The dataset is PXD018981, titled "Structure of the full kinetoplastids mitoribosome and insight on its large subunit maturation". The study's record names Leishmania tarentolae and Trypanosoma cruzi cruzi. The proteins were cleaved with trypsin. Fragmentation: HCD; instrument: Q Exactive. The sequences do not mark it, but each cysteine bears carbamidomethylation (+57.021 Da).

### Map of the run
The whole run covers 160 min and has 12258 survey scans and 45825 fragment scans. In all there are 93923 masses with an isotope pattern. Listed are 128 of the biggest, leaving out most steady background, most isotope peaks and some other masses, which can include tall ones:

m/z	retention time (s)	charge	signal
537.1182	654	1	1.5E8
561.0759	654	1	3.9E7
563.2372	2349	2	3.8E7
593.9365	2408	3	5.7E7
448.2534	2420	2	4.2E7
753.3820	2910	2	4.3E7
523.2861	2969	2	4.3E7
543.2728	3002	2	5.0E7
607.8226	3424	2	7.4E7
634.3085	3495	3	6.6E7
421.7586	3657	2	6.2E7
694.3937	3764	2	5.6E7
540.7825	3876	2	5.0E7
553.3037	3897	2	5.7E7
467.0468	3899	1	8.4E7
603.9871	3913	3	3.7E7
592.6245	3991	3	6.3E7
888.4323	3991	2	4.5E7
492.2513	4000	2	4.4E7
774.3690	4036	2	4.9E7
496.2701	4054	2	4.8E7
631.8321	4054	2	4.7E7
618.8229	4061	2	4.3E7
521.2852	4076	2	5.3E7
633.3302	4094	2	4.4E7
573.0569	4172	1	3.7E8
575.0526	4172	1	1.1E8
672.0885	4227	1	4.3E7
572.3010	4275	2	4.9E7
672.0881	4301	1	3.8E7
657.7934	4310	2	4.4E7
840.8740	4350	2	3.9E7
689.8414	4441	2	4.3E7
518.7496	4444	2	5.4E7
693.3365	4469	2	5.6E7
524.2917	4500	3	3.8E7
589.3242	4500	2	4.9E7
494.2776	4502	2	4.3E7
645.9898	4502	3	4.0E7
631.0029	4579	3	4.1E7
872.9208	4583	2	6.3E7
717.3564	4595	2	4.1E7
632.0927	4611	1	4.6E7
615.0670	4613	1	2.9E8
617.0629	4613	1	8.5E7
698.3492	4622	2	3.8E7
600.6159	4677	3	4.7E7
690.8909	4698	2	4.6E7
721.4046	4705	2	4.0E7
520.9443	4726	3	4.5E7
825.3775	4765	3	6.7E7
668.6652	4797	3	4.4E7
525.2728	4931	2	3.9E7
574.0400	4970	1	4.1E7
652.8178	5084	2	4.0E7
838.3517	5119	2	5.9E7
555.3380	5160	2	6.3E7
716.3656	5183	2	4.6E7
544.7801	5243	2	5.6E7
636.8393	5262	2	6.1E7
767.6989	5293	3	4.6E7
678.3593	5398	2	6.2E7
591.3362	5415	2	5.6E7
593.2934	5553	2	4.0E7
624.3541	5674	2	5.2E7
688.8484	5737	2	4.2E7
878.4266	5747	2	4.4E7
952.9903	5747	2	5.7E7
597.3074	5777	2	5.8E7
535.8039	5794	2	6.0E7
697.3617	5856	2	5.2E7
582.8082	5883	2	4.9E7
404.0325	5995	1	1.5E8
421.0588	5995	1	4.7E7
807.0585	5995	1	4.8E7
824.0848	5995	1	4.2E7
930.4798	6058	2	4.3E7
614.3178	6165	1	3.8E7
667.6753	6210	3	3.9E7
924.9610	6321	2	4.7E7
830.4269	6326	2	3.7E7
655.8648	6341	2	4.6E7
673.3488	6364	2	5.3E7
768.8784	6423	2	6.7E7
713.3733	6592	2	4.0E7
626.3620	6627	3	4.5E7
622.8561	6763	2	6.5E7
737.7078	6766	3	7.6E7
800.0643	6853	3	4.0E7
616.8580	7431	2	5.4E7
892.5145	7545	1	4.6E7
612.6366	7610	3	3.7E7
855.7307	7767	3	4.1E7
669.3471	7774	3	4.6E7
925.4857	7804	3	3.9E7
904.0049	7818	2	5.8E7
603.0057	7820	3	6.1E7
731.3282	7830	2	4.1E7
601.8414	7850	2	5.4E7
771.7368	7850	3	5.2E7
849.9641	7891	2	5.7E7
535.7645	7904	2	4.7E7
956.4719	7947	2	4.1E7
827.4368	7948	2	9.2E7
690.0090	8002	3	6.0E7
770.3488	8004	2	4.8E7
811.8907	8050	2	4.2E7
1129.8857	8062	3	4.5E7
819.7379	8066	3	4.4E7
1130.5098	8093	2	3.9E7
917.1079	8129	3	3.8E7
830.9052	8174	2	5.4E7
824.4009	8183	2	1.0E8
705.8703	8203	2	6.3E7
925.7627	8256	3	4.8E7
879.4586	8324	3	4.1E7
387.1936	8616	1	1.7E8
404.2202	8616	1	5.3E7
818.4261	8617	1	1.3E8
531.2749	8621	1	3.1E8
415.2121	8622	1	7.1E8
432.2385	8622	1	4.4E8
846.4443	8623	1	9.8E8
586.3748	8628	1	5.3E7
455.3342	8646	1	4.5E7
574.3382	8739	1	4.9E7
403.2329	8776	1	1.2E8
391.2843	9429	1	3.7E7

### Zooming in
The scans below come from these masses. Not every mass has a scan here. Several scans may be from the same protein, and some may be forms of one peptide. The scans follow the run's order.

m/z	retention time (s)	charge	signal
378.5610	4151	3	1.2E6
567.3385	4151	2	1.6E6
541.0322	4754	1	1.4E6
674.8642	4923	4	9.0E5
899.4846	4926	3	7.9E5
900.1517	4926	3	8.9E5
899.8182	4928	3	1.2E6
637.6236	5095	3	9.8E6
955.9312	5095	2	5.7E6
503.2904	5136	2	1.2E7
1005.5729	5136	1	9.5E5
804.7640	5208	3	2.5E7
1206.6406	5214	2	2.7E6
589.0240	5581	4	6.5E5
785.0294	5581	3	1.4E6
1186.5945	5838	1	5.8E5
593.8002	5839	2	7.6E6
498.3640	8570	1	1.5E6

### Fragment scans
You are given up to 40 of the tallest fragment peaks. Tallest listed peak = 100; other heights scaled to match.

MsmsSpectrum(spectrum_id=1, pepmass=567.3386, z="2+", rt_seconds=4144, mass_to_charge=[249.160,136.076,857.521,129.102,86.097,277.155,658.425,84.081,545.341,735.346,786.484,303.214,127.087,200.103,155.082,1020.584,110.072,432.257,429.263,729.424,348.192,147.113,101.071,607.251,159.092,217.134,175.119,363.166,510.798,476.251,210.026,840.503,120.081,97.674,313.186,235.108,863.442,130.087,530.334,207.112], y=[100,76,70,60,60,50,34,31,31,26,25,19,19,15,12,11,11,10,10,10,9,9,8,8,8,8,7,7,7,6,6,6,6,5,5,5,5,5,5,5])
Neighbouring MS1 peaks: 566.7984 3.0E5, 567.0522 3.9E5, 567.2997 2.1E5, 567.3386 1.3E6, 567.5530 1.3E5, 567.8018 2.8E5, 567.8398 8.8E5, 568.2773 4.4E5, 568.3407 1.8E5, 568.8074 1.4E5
Assigned peaks:
- y1, 147.11
- y2, 303.21
- y3, 432.26
- y4, 545.34
- y5, 658.43
- y6, 786.48
- y7, 857.52
- y7(2+), 429.26
- y8, 1020.58
- y8(2+), 510.80
- b2, 277.16
- b3, 348.19
- b4, 476.25
- y1-H2O, 129.10
- y1-NH3, 130.09
- a2, 249.16
- int(AQ), 200.10
- int(YA-CO), 207.11
- int(YA), 235.11
- int(AQI), 313.19
- int(YAQ), 363.17
- imm. K-NH3, 84.08
- imm. L/I, 86.10
- imm. Q, 101.07
- imm. Y, 136.08
Call: LYAQILERK 99%
Source protein: Kinteoplast poly(A) polymerase complex 1 subunit (LtaPh_3228700, A0A640KPE5)

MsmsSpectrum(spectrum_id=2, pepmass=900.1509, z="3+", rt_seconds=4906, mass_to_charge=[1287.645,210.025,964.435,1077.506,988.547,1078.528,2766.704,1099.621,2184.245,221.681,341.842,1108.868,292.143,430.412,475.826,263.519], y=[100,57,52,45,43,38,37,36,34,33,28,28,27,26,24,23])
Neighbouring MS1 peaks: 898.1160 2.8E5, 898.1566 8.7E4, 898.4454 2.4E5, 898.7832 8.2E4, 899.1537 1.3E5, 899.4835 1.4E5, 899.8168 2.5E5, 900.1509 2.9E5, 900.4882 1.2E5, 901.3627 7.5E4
Assigned peaks:
- y10, 964.44
- y11, 1077.51
- y13, 1287.65
- b11, 1099.62
Call: QRLTALGSSGKPAAAPIIGGGSTESVDR via the M+2 peak 60%
Source protein: Kinteoplast poly(A) polymerase complex 1 subunit (LtaPh_3228700, A0A640KPE5), if the peptide is right

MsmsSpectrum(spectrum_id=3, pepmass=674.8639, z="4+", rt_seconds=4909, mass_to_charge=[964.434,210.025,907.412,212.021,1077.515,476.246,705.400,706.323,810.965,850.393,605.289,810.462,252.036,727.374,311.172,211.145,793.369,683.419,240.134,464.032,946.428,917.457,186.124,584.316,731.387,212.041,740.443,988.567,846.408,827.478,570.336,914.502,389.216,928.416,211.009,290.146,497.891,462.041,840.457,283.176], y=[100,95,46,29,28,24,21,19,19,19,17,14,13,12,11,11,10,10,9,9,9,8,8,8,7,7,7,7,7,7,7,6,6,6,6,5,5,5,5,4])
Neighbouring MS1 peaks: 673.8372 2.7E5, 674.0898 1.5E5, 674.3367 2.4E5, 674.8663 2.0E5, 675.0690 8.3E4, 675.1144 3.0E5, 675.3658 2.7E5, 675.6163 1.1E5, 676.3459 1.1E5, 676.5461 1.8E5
Assigned peaks:
- y2, 290.15
- y3, 389.22
- y4, 476.25
- y5, 605.29
- y7, 793.37
- y8, 850.39
- y9, 907.41
- y10, 964.43
- y11, 1077.52
- b5, 570.34
- b6, 683.42
- b7, 740.44
- b8, 827.48
- b9, 914.50
- b15(2+), 705.40
- b17(2+), 810.46
- y10-H2O, 946.43
- int(GK), 186.12
- int(PI), 211.15
- int(PAA), 240.13
- int(GKP), 283.18
- int(PAAA), 311.17
- b17(2+)+i, 810.97
Call: QRLTALGSSGKPAAAPIIGGGSTESVDR 99%
Source protein: Kinteoplast poly(A) polymerase complex 1 subunit (LtaPh_3228700, A0A640KPE5)

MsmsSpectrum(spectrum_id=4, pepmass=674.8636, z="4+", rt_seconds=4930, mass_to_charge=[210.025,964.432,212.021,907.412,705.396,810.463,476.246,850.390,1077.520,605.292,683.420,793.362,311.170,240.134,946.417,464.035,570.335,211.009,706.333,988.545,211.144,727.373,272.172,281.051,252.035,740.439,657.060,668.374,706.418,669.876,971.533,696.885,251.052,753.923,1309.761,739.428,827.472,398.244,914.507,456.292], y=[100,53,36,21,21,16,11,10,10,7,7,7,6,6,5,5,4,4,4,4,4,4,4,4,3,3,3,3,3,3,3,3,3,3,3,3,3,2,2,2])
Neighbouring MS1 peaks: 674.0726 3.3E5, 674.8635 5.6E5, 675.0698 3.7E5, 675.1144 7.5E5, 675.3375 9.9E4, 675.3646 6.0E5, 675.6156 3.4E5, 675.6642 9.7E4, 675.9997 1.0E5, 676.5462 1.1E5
The same precursor as scan 3 and at about the same time. The peaks in common include scan 3's b17(2+), y4, y5, y7, y8, y9, y10 and y11.
Assigned peaks:
- y4, 476.25
- y5, 605.29
- y6, 706.33
- y7, 793.36
- y8, 850.39
- y9, 907.41
- y10, 964.43
- y11, 1077.52
- b5, 570.34
- b6, 683.42
- b7, 740.44
- b8, 827.47
- b9, 914.51
- b10, 971.53
- b14(2+), 669.88
- b15(2+), 705.40
- b16(2+), 753.92
- b17(2+), 810.46
- y10-H2O, 946.42
- b15-NH3(2+), 696.89
- int(PI), 211.14
- int(PAA), 240.13
- int(PAAA), 311.17
Call: QRLTALGSSGKPAAAPIIGGGSTESVDR 99%
Source protein: Kinteoplast poly(A) polymerase complex 1 subunit (LtaPh_3228700, A0A640KPE5)

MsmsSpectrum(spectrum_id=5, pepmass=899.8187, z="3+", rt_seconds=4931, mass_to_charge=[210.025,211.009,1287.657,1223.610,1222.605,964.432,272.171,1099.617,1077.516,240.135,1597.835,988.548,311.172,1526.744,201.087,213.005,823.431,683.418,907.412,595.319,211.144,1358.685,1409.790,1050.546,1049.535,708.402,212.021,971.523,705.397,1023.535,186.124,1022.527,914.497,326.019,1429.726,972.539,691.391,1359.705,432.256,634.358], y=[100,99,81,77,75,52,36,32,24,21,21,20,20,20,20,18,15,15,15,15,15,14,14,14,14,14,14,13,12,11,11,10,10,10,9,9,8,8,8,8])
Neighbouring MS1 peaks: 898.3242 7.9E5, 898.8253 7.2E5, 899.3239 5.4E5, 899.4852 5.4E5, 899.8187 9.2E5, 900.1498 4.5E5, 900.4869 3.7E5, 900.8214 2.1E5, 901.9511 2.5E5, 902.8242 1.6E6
Assigned peaks:
- y9, 907.41
- y10, 964.43
- y11, 1077.52
- y13, 1287.66
- y14, 1358.69
- y15, 1429.73
- y17, 1597.84
- b6, 683.42
- b9, 914.50
- b10, 971.52
- b11, 1099.62
- b13(2+), 634.36
- b15, 1409.79
- b15(2+), 705.40
- int(PAA), 240.14
- int(PAAA), 311.17
Call: QRLTALGSSGKPAAAPIIGGGSTESVDR via the M+1 peak 90%
Source protein: Kinteoplast poly(A) polymerase complex 1 subunit (LtaPh_3228700, A0A640KPE5)

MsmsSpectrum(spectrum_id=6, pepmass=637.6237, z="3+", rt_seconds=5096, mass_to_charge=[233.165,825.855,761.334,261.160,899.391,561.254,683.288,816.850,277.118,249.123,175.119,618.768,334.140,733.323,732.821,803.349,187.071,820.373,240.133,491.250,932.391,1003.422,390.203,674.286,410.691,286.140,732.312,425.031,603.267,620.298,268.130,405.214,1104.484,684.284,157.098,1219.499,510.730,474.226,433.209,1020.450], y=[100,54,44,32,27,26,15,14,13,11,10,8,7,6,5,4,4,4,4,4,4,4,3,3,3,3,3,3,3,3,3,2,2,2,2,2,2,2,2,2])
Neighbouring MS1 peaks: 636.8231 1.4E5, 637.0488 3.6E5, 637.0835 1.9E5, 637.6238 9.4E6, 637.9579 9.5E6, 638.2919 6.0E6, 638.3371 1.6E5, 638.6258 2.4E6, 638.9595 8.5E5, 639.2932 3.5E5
Assigned peaks:
- y1, 175.12
- y3, 491.25
- y4, 620.30
- y6, 820.37
- y6(2+), 410.69
- y8, 1020.45
- y8(2+), 510.73
- y9(2+), 561.25
- y10(2+), 618.77
- y11(2+), 683.29
- y12(2+), 732.82
- y13(2+), 761.33
- y14(2+), 825.86
- y15(2+), 899.39
- b2, 261.16
- b3, 390.20
- y3-NH3, 474.23
- y4-NH3, 603.27
- y5-NH3, 732.31
- y6-NH3, 803.35
- y7-NH3, 932.39
- y8-NH3, 1003.42
- y9-NH3, 1104.48
- y10-NH3, 1219.50
- y11-H2O(2+), 674.29
- y14-H2O(2+), 816.85
- a2, 233.17
- int(GV), 157.10
- int(EG), 187.07
- int(FE-CO), 249.12
- int(EGV-H2O), 268.13
- int(FE), 277.12
- int(EGV), 286.14
- int(FEG), 334.14
- int(FEGV), 433.21
- y12(2+)+i, 733.32
Call: IFEGVEDTAEAEECRR 99%
Source protein: Kinteoplast poly(A) polymerase complex 1 subunit (LtaPh_3228700, A0A640KPE5)

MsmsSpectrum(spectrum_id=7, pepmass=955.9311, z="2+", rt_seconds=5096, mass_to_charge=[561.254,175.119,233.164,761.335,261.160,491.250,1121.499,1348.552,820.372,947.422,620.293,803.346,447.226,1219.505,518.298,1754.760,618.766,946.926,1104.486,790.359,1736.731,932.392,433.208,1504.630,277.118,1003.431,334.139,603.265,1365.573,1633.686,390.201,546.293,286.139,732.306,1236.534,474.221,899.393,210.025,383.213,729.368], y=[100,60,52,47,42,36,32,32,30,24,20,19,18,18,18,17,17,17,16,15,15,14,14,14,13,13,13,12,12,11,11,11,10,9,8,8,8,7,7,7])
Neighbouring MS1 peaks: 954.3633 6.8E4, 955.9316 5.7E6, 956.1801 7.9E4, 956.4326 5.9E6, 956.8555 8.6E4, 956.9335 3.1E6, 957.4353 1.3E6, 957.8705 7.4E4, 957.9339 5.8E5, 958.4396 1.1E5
The same neutral mass as scan 6, at another charge and at about the same time. Recurring here: scan 6's y1, y3, y4, y6, y9(2+), y10(2+), y13(2+) and y15(2+).
Assigned peaks:
- y1, 175.12
- y3, 491.25
- y4, 620.29
- y6, 820.37
- y9, 1121.50
- y9(2+), 561.25
- y10, 1236.53
- y10(2+), 618.77
- y11, 1365.57
- y13(2+), 761.34
- y15(2+), 899.39
- b2, 261.16
- b3, 390.20
- b4, 447.23
- b5, 546.29
- b7, 790.36
- b15, 1736.73
- y3-NH3, 474.22
- y4-NH3, 603.27
- y5-NH3, 732.31
- y6-NH3, 803.35
- y7-NH3, 932.39
- y8-NH3, 1003.43
- y9-NH3, 1104.49
- y10-NH3, 1219.51
- y11-NH3, 1348.55
- y13-NH3, 1504.63
- y14-NH3, 1633.69
- a2, 233.16
- a5, 518.30
- precursor-H2O(2+), 946.93
- precursor-NH3(2+), 947.42
- int(FE), 277.12
- int(EGV), 286.14
- int(FEG), 334.14
- int(FEGV), 433.21
Call: IFEGVEDTAEAEECRR 99%
Source protein: Kinteoplast poly(A) polymerase complex 1 subunit (LtaPh_3228700, A0A640KPE5)

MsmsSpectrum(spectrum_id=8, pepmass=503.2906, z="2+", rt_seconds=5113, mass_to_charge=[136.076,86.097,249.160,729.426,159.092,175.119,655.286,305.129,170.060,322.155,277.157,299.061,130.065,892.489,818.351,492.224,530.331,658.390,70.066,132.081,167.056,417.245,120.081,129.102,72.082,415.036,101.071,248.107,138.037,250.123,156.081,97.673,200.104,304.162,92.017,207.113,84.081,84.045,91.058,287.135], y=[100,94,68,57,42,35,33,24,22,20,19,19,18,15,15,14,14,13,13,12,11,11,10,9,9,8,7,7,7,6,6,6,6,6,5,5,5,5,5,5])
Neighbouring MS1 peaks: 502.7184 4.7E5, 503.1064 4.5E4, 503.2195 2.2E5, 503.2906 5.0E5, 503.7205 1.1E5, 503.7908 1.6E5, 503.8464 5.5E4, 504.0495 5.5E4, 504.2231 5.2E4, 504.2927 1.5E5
Compared with scan 1, this peptide measures about 128.10 Da lighter. The peaks in common include that scan's b2. Moved by the same mass: scan 1's y2 to 175.12 (y1 here), y3 to 304.16 (y2 here), y4 to 417.25 (y3 here), y5 to 530.33 (y4 here), y6 to 658.39 (y5 here).
Assigned peaks:
- y1, 175.12
- y2, 304.16
- y3, 417.25
- y4, 530.33
- y5, 658.39
- y6, 729.43
- y7, 892.49
- b2, 277.16
- y2-NH3, 287.14
- a2, 249.16
- int(AQ), 200.10
- imm. E-H2O, 84.05
- imm. L/I, 86.10
- imm. Q, 101.07
- imm. Y, 136.08
Call: LYAQILER 99%
Source protein: Kinteoplast poly(A) polymerase complex 1 subunit (LtaPh_3228700, A0A640KPE5)

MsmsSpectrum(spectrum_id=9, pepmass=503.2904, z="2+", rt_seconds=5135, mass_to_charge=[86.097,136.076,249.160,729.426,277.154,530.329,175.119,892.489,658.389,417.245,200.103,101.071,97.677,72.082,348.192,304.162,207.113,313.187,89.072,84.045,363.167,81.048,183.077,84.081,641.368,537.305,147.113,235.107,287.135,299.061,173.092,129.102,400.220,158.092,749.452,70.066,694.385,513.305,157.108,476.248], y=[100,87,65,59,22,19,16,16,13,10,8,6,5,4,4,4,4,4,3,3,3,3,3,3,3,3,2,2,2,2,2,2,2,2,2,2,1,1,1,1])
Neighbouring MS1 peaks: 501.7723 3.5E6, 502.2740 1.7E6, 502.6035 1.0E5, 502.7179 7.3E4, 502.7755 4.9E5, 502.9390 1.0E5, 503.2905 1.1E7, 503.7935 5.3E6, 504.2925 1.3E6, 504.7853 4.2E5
Same precursor as scan 8 and at about the same time. Recurring here: scan 8's b2, y1, y2, y3, y4, y5, y6 and y7.
Assigned peaks:
- y1, 175.12
- y2, 304.16
- y3, 417.25
- y4, 530.33
- y5, 658.39
- y6, 729.43
- y7, 892.49
- b2, 277.15
- b3, 348.19
- b4, 476.25
- y1-H2O, 157.11
- y1-NH3, 158.09
- y2-NH3, 287.14
- y3-NH3, 400.22
- y4-NH3, 513.31
- y5-NH3, 641.37
- a2, 249.16
- int(AQ), 200.10
- int(YA-CO), 207.11
- int(YA), 235.11
- int(AQI), 313.19
- int(YAQ), 363.17
- imm. E-H2O, 84.05
- imm. L/I, 86.10
- imm. Q, 101.07
- imm. Y, 136.08
Call: LYAQILER 99%
Source protein: Kinteoplast poly(A) polymerase complex 1 subunit (LtaPh_3228700, A0A640KPE5)

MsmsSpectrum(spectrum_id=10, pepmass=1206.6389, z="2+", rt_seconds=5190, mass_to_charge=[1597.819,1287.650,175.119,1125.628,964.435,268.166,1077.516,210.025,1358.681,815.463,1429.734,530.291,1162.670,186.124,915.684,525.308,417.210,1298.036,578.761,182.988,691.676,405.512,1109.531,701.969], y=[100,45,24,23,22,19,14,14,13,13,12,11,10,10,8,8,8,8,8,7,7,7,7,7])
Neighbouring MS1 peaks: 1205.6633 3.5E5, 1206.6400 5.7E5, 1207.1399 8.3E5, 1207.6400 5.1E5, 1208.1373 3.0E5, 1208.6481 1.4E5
Assigned peaks:
- y1, 175.12
- y10, 964.44
- y11, 1077.52
- y13, 1287.65
- y14, 1358.68
- y15, 1429.73
- y17, 1597.82
- b9, 815.46
- b13, 1125.63
- b3-H2O, 268.17
- b6-H2O, 525.31
- int(GK), 186.12
Call: LTALGSSGKPAAAPIIGGGSTESVDR 90%
Source protein: Kinteoplast poly(A) polymerase complex 1 subunit (LtaPh_3228700, A0A640KPE5)

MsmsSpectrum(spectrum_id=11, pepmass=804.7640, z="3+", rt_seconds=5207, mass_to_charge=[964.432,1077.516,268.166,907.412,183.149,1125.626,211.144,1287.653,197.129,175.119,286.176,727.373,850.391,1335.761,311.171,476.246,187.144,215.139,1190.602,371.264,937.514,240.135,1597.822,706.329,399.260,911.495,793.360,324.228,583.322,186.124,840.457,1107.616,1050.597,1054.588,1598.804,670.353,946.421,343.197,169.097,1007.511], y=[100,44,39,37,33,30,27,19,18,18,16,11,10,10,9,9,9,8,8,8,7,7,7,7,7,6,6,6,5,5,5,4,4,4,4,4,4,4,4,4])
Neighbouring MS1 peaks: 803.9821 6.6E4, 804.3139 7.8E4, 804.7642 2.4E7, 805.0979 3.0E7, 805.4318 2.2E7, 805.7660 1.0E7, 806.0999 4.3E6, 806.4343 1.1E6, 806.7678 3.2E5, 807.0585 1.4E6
The same neutral mass as scan 10, at another charge and at about the same time. Recurring here: that scan's b13, y1, y10, y11, y13 and y17.
Assigned peaks:
- y1, 175.12
- y4, 476.25
- y8, 850.39
- y9, 907.41
- y10, 964.43
- y11, 1077.52
- y12, 1190.60
- y13, 1287.65
- y17, 1597.82
- y22(2+), 1007.51
- b2, 215.14
- b3, 286.18
- b4, 399.26
- b12, 1054.59
- b13, 1125.63
- b15, 1335.76
- y10-H2O, 946.42
- b2-H2O, 197.13
- b3-H2O, 268.17
- b13-H2O, 1107.62
- a2, 187.14
- a4, 371.26
- int(PA), 169.10
- int(PI-CO), 183.15
- int(GK), 186.12
- int(PI), 211.14
- int(PAA), 240.14
- int(PAAA), 311.17
- int(PII), 324.23
- int(TALG), 343.20
Call: LTALGSSGKPAAAPIIGGGSTESVDR 99%
Source protein: Kinteoplast poly(A) polymerase complex 1 subunit (LtaPh_3228700, A0A640KPE5)

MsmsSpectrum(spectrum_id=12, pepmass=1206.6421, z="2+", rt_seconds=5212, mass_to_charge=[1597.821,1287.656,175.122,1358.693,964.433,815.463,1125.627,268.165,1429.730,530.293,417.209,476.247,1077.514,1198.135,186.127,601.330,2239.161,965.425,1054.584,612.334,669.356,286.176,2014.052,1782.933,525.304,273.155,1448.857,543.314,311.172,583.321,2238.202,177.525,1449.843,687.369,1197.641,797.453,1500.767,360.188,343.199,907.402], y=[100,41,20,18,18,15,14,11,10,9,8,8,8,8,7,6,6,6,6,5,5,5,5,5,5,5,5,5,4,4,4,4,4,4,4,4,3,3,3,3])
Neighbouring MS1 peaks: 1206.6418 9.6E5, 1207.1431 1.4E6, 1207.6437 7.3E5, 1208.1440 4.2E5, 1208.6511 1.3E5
Same neutral mass as scan 11, at another charge and at about the same time. Recurring here: that scan's b3, b12, b13, y4, y10, y11, y13 and y17.
Assigned peaks:
- y4, 476.25
- y10, 964.43
- y11, 1077.51
- y13, 1287.66
- y14, 1358.69
- y15, 1429.73
- y16, 1500.77
- y17, 1597.82
- y19, 1782.93
- b3, 286.18
- b6, 543.31
- b8, 687.37
- b9, 815.46
- b12, 1054.58
- b13, 1125.63
- b16, 1448.86
- b3-H2O, 268.17
- b6-H2O, 525.30
- b7-H2O, 612.33
- b8-H2O, 669.36
- b9-H2O, 797.45
- precursor-H2O(2+), 1197.64
- precursor-NH3(2+), 1198.14
- int(SGK), 273.16
- int(PAAA), 311.17
- int(TALG), 343.20
- int(SSGK), 360.19
Call: LTALGSSGKPAAAPIIGGGSTESVDR 99%
Source protein: Kinteoplast poly(A) polymerase complex 1 subunit (LtaPh_3228700, A0A640KPE5)

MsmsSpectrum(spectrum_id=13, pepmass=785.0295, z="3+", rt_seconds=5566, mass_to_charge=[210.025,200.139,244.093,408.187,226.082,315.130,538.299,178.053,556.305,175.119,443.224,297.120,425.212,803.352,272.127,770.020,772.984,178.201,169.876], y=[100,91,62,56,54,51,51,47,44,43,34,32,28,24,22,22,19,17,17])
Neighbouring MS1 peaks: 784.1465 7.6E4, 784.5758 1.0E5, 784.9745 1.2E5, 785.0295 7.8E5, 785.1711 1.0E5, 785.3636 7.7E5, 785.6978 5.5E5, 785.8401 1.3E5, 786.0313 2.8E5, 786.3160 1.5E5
Assigned peaks:
- y1, 175.12
- b2, 244.09
- b3, 315.13
- b4, 443.22
- b5, 556.31
- y6-NH3, 803.35
- b2-H2O, 226.08
- b3-H2O, 297.12
- b4-H2O, 425.21
- b5-H2O, 538.30
- int(AK), 200.14
Call: ENAKIFEGVEDTAEAEECRR 90%
Source protein: Kinteoplast poly(A) polymerase complex 1 subunit (LtaPh_3228700, A0A640KPE5)

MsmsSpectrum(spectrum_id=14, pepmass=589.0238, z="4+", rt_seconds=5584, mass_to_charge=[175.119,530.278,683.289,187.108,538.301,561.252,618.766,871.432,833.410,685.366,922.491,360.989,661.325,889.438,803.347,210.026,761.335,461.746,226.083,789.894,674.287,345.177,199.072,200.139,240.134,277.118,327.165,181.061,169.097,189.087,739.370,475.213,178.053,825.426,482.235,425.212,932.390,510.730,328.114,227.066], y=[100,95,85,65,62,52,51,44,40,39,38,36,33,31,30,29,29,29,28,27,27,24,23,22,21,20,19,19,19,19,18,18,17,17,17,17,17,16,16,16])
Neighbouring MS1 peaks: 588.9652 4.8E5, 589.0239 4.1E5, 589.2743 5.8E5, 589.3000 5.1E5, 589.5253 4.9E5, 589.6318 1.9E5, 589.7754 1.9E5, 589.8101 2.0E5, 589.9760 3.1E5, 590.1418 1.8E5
Compared with scan 6, this peptide measures about 442.22 Da heavier. Recurring here: scan 6's y1, y8(2+), y9(2+), y10(2+), y11(2+) and y13(2+).
Assigned peaks:
- y1, 175.12
- y7(2+), 475.21
- y8(2+), 510.73
- y9(2+), 561.25
- y10(2+), 618.77
- y11(2+), 683.29
- y13(2+), 761.34
- b8, 889.44
- y6-NH3, 803.35
- y7-NH3, 932.39
- y11-H2O(2+), 674.29
- b2-H2O, 226.08
- b2-NH3, 227.07
- b4-H2O, 425.21
- b5-H2O, 538.30
- b6-H2O, 685.37
- b8-H2O, 871.43
- int(AK), 200.14
- int(FE), 277.12
Call: ENAKIFEGVEDTAEAEECRR 90%
Source protein: Kinteoplast poly(A) polymerase complex 1 subunit (LtaPh_3228700, A0A640KPE5)

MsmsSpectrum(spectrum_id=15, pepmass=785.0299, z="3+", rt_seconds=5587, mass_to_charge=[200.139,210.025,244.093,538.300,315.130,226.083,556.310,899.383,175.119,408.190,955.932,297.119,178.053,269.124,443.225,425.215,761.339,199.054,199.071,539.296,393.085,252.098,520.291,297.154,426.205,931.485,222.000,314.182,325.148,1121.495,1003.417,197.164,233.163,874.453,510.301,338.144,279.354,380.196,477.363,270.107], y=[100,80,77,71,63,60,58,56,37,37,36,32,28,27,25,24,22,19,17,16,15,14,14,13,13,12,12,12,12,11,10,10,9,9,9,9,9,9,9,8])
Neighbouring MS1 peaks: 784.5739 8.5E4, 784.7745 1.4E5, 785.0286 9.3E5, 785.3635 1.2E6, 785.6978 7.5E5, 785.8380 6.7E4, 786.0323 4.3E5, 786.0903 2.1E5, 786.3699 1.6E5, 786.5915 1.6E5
Same precursor as scan 13 and at about the same time. Recurring here: that scan's b2, b3, b4, b5 and y1.
Assigned peaks:
- y1, 175.12
- y9, 1121.50
- y13(2+), 761.34
- y15(2+), 899.38
- y16(2+), 955.93
- b2, 244.09
- b3, 315.13
- b4, 443.23
- b5, 556.31
- y8-NH3, 1003.42
- b2-H2O, 226.08
- b3-H2O, 297.12
- b4-H2O, 425.22
- b5-H2O, 538.30
- int(AK), 200.14
- int(NAK), 314.18
Call: ENAKIFEGVEDTAEAEECRR 90%
Source protein: Kinteoplast poly(A) polymerase complex 1 subunit (LtaPh_3228700, A0A640KPE5)

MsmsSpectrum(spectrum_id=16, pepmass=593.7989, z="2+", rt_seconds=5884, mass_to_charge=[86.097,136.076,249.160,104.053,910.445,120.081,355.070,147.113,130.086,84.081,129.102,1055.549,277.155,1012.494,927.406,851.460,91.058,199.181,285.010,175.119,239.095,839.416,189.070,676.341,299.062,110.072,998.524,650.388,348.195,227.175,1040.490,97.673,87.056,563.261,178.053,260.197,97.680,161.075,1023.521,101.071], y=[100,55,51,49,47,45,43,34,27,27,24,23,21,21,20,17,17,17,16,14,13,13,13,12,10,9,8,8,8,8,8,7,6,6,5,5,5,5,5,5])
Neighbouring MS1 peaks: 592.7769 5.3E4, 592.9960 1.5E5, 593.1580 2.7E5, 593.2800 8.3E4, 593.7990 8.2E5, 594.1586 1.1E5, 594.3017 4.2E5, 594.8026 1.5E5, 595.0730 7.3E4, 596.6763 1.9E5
Assigned peaks:
- y1, 175.12
- y4, 563.26
- y5, 676.34
- y6, 839.42
- y7, 910.45
- y8, 1023.52
- b2, 277.16
- b3, 348.20
- b8, 1012.49
- a2, 249.16
- imm. L/I, 86.10
- imm. Q, 101.07
- imm. M, 104.05
- imm. Y, 136.08
Call: YIAYLQMER 99%
Source protein: Kinteoplast poly(A) polymerase complex 1 subunit (LtaPh_3228700, A0A640KPE5)

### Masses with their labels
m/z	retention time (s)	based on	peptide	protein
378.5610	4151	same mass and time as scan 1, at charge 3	LYAQILERK	Kinteoplast poly(A) polymerase complex 1 subunit (A0A640KPE5)
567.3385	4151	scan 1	LYAQILERK	Kinteoplast poly(A) polymerase complex 1 subunit (A0A640KPE5)
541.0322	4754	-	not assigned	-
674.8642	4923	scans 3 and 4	QRLTALGSSGKPAAAPIIGGGSTESVDR	Kinteoplast poly(A) polymerase complex 1 subunit (A0A640KPE5)
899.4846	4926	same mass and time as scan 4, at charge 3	QRLTALGSSGKPAAAPIIGGGSTESVDR	Kinteoplast poly(A) polymerase complex 1 subunit (A0A640KPE5)
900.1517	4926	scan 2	QRLTALGSSGKPAAAPIIGGGSTESVDR via the M+2 peak (uncertain)	Kinteoplast poly(A) polymerase complex 1 subunit (A0A640KPE5), if the peptide is right
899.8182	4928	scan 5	QRLTALGSSGKPAAAPIIGGGSTESVDR via the M+1 peak	Kinteoplast poly(A) polymerase complex 1 subunit (A0A640KPE5)
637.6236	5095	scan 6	IFEGVEDTAEAEECRR	Kinteoplast poly(A) polymerase complex 1 subunit (A0A640KPE5)
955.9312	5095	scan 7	IFEGVEDTAEAEECRR	Kinteoplast poly(A) polymerase complex 1 subunit (A0A640KPE5)
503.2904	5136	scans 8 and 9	LYAQILER	Kinteoplast poly(A) polymerase complex 1 subunit (A0A640KPE5)
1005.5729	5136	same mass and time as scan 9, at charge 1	LYAQILER	Kinteoplast poly(A) polymerase complex 1 subunit (A0A640KPE5)
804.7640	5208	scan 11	LTALGSSGKPAAAPIIGGGSTESVDR	Kinteoplast poly(A) polymerase complex 1 subunit (A0A640KPE5)
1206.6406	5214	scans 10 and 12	LTALGSSGKPAAAPIIGGGSTESVDR	Kinteoplast poly(A) polymerase complex 1 subunit (A0A640KPE5)
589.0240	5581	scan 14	ENAKIFEGVEDTAEAEECRR	Kinteoplast poly(A) polymerase complex 1 subunit (A0A640KPE5)
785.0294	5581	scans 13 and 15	ENAKIFEGVEDTAEAEECRR	Kinteoplast poly(A) polymerase complex 1 subunit (A0A640KPE5)
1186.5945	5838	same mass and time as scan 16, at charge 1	YIAYLQMER	Kinteoplast poly(A) polymerase complex 1 subunit (A0A640KPE5)
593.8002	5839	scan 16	YIAYLQMER	Kinteoplast poly(A) polymerase complex 1 subunit (A0A640KPE5)
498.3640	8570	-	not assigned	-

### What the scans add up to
- Scans 1, 3, 4, 5, 6, 7, 8, 9, 10, 11, 12, 13, 14, 15 and 16: 7 peptides of Kinteoplast poly(A) polymerase complex 1 subunit (LtaPh_3228700, A0A640KPE5). These scans cover residues 531-539 and 546-602 of its 838 residues. Scan 2 may belong here too.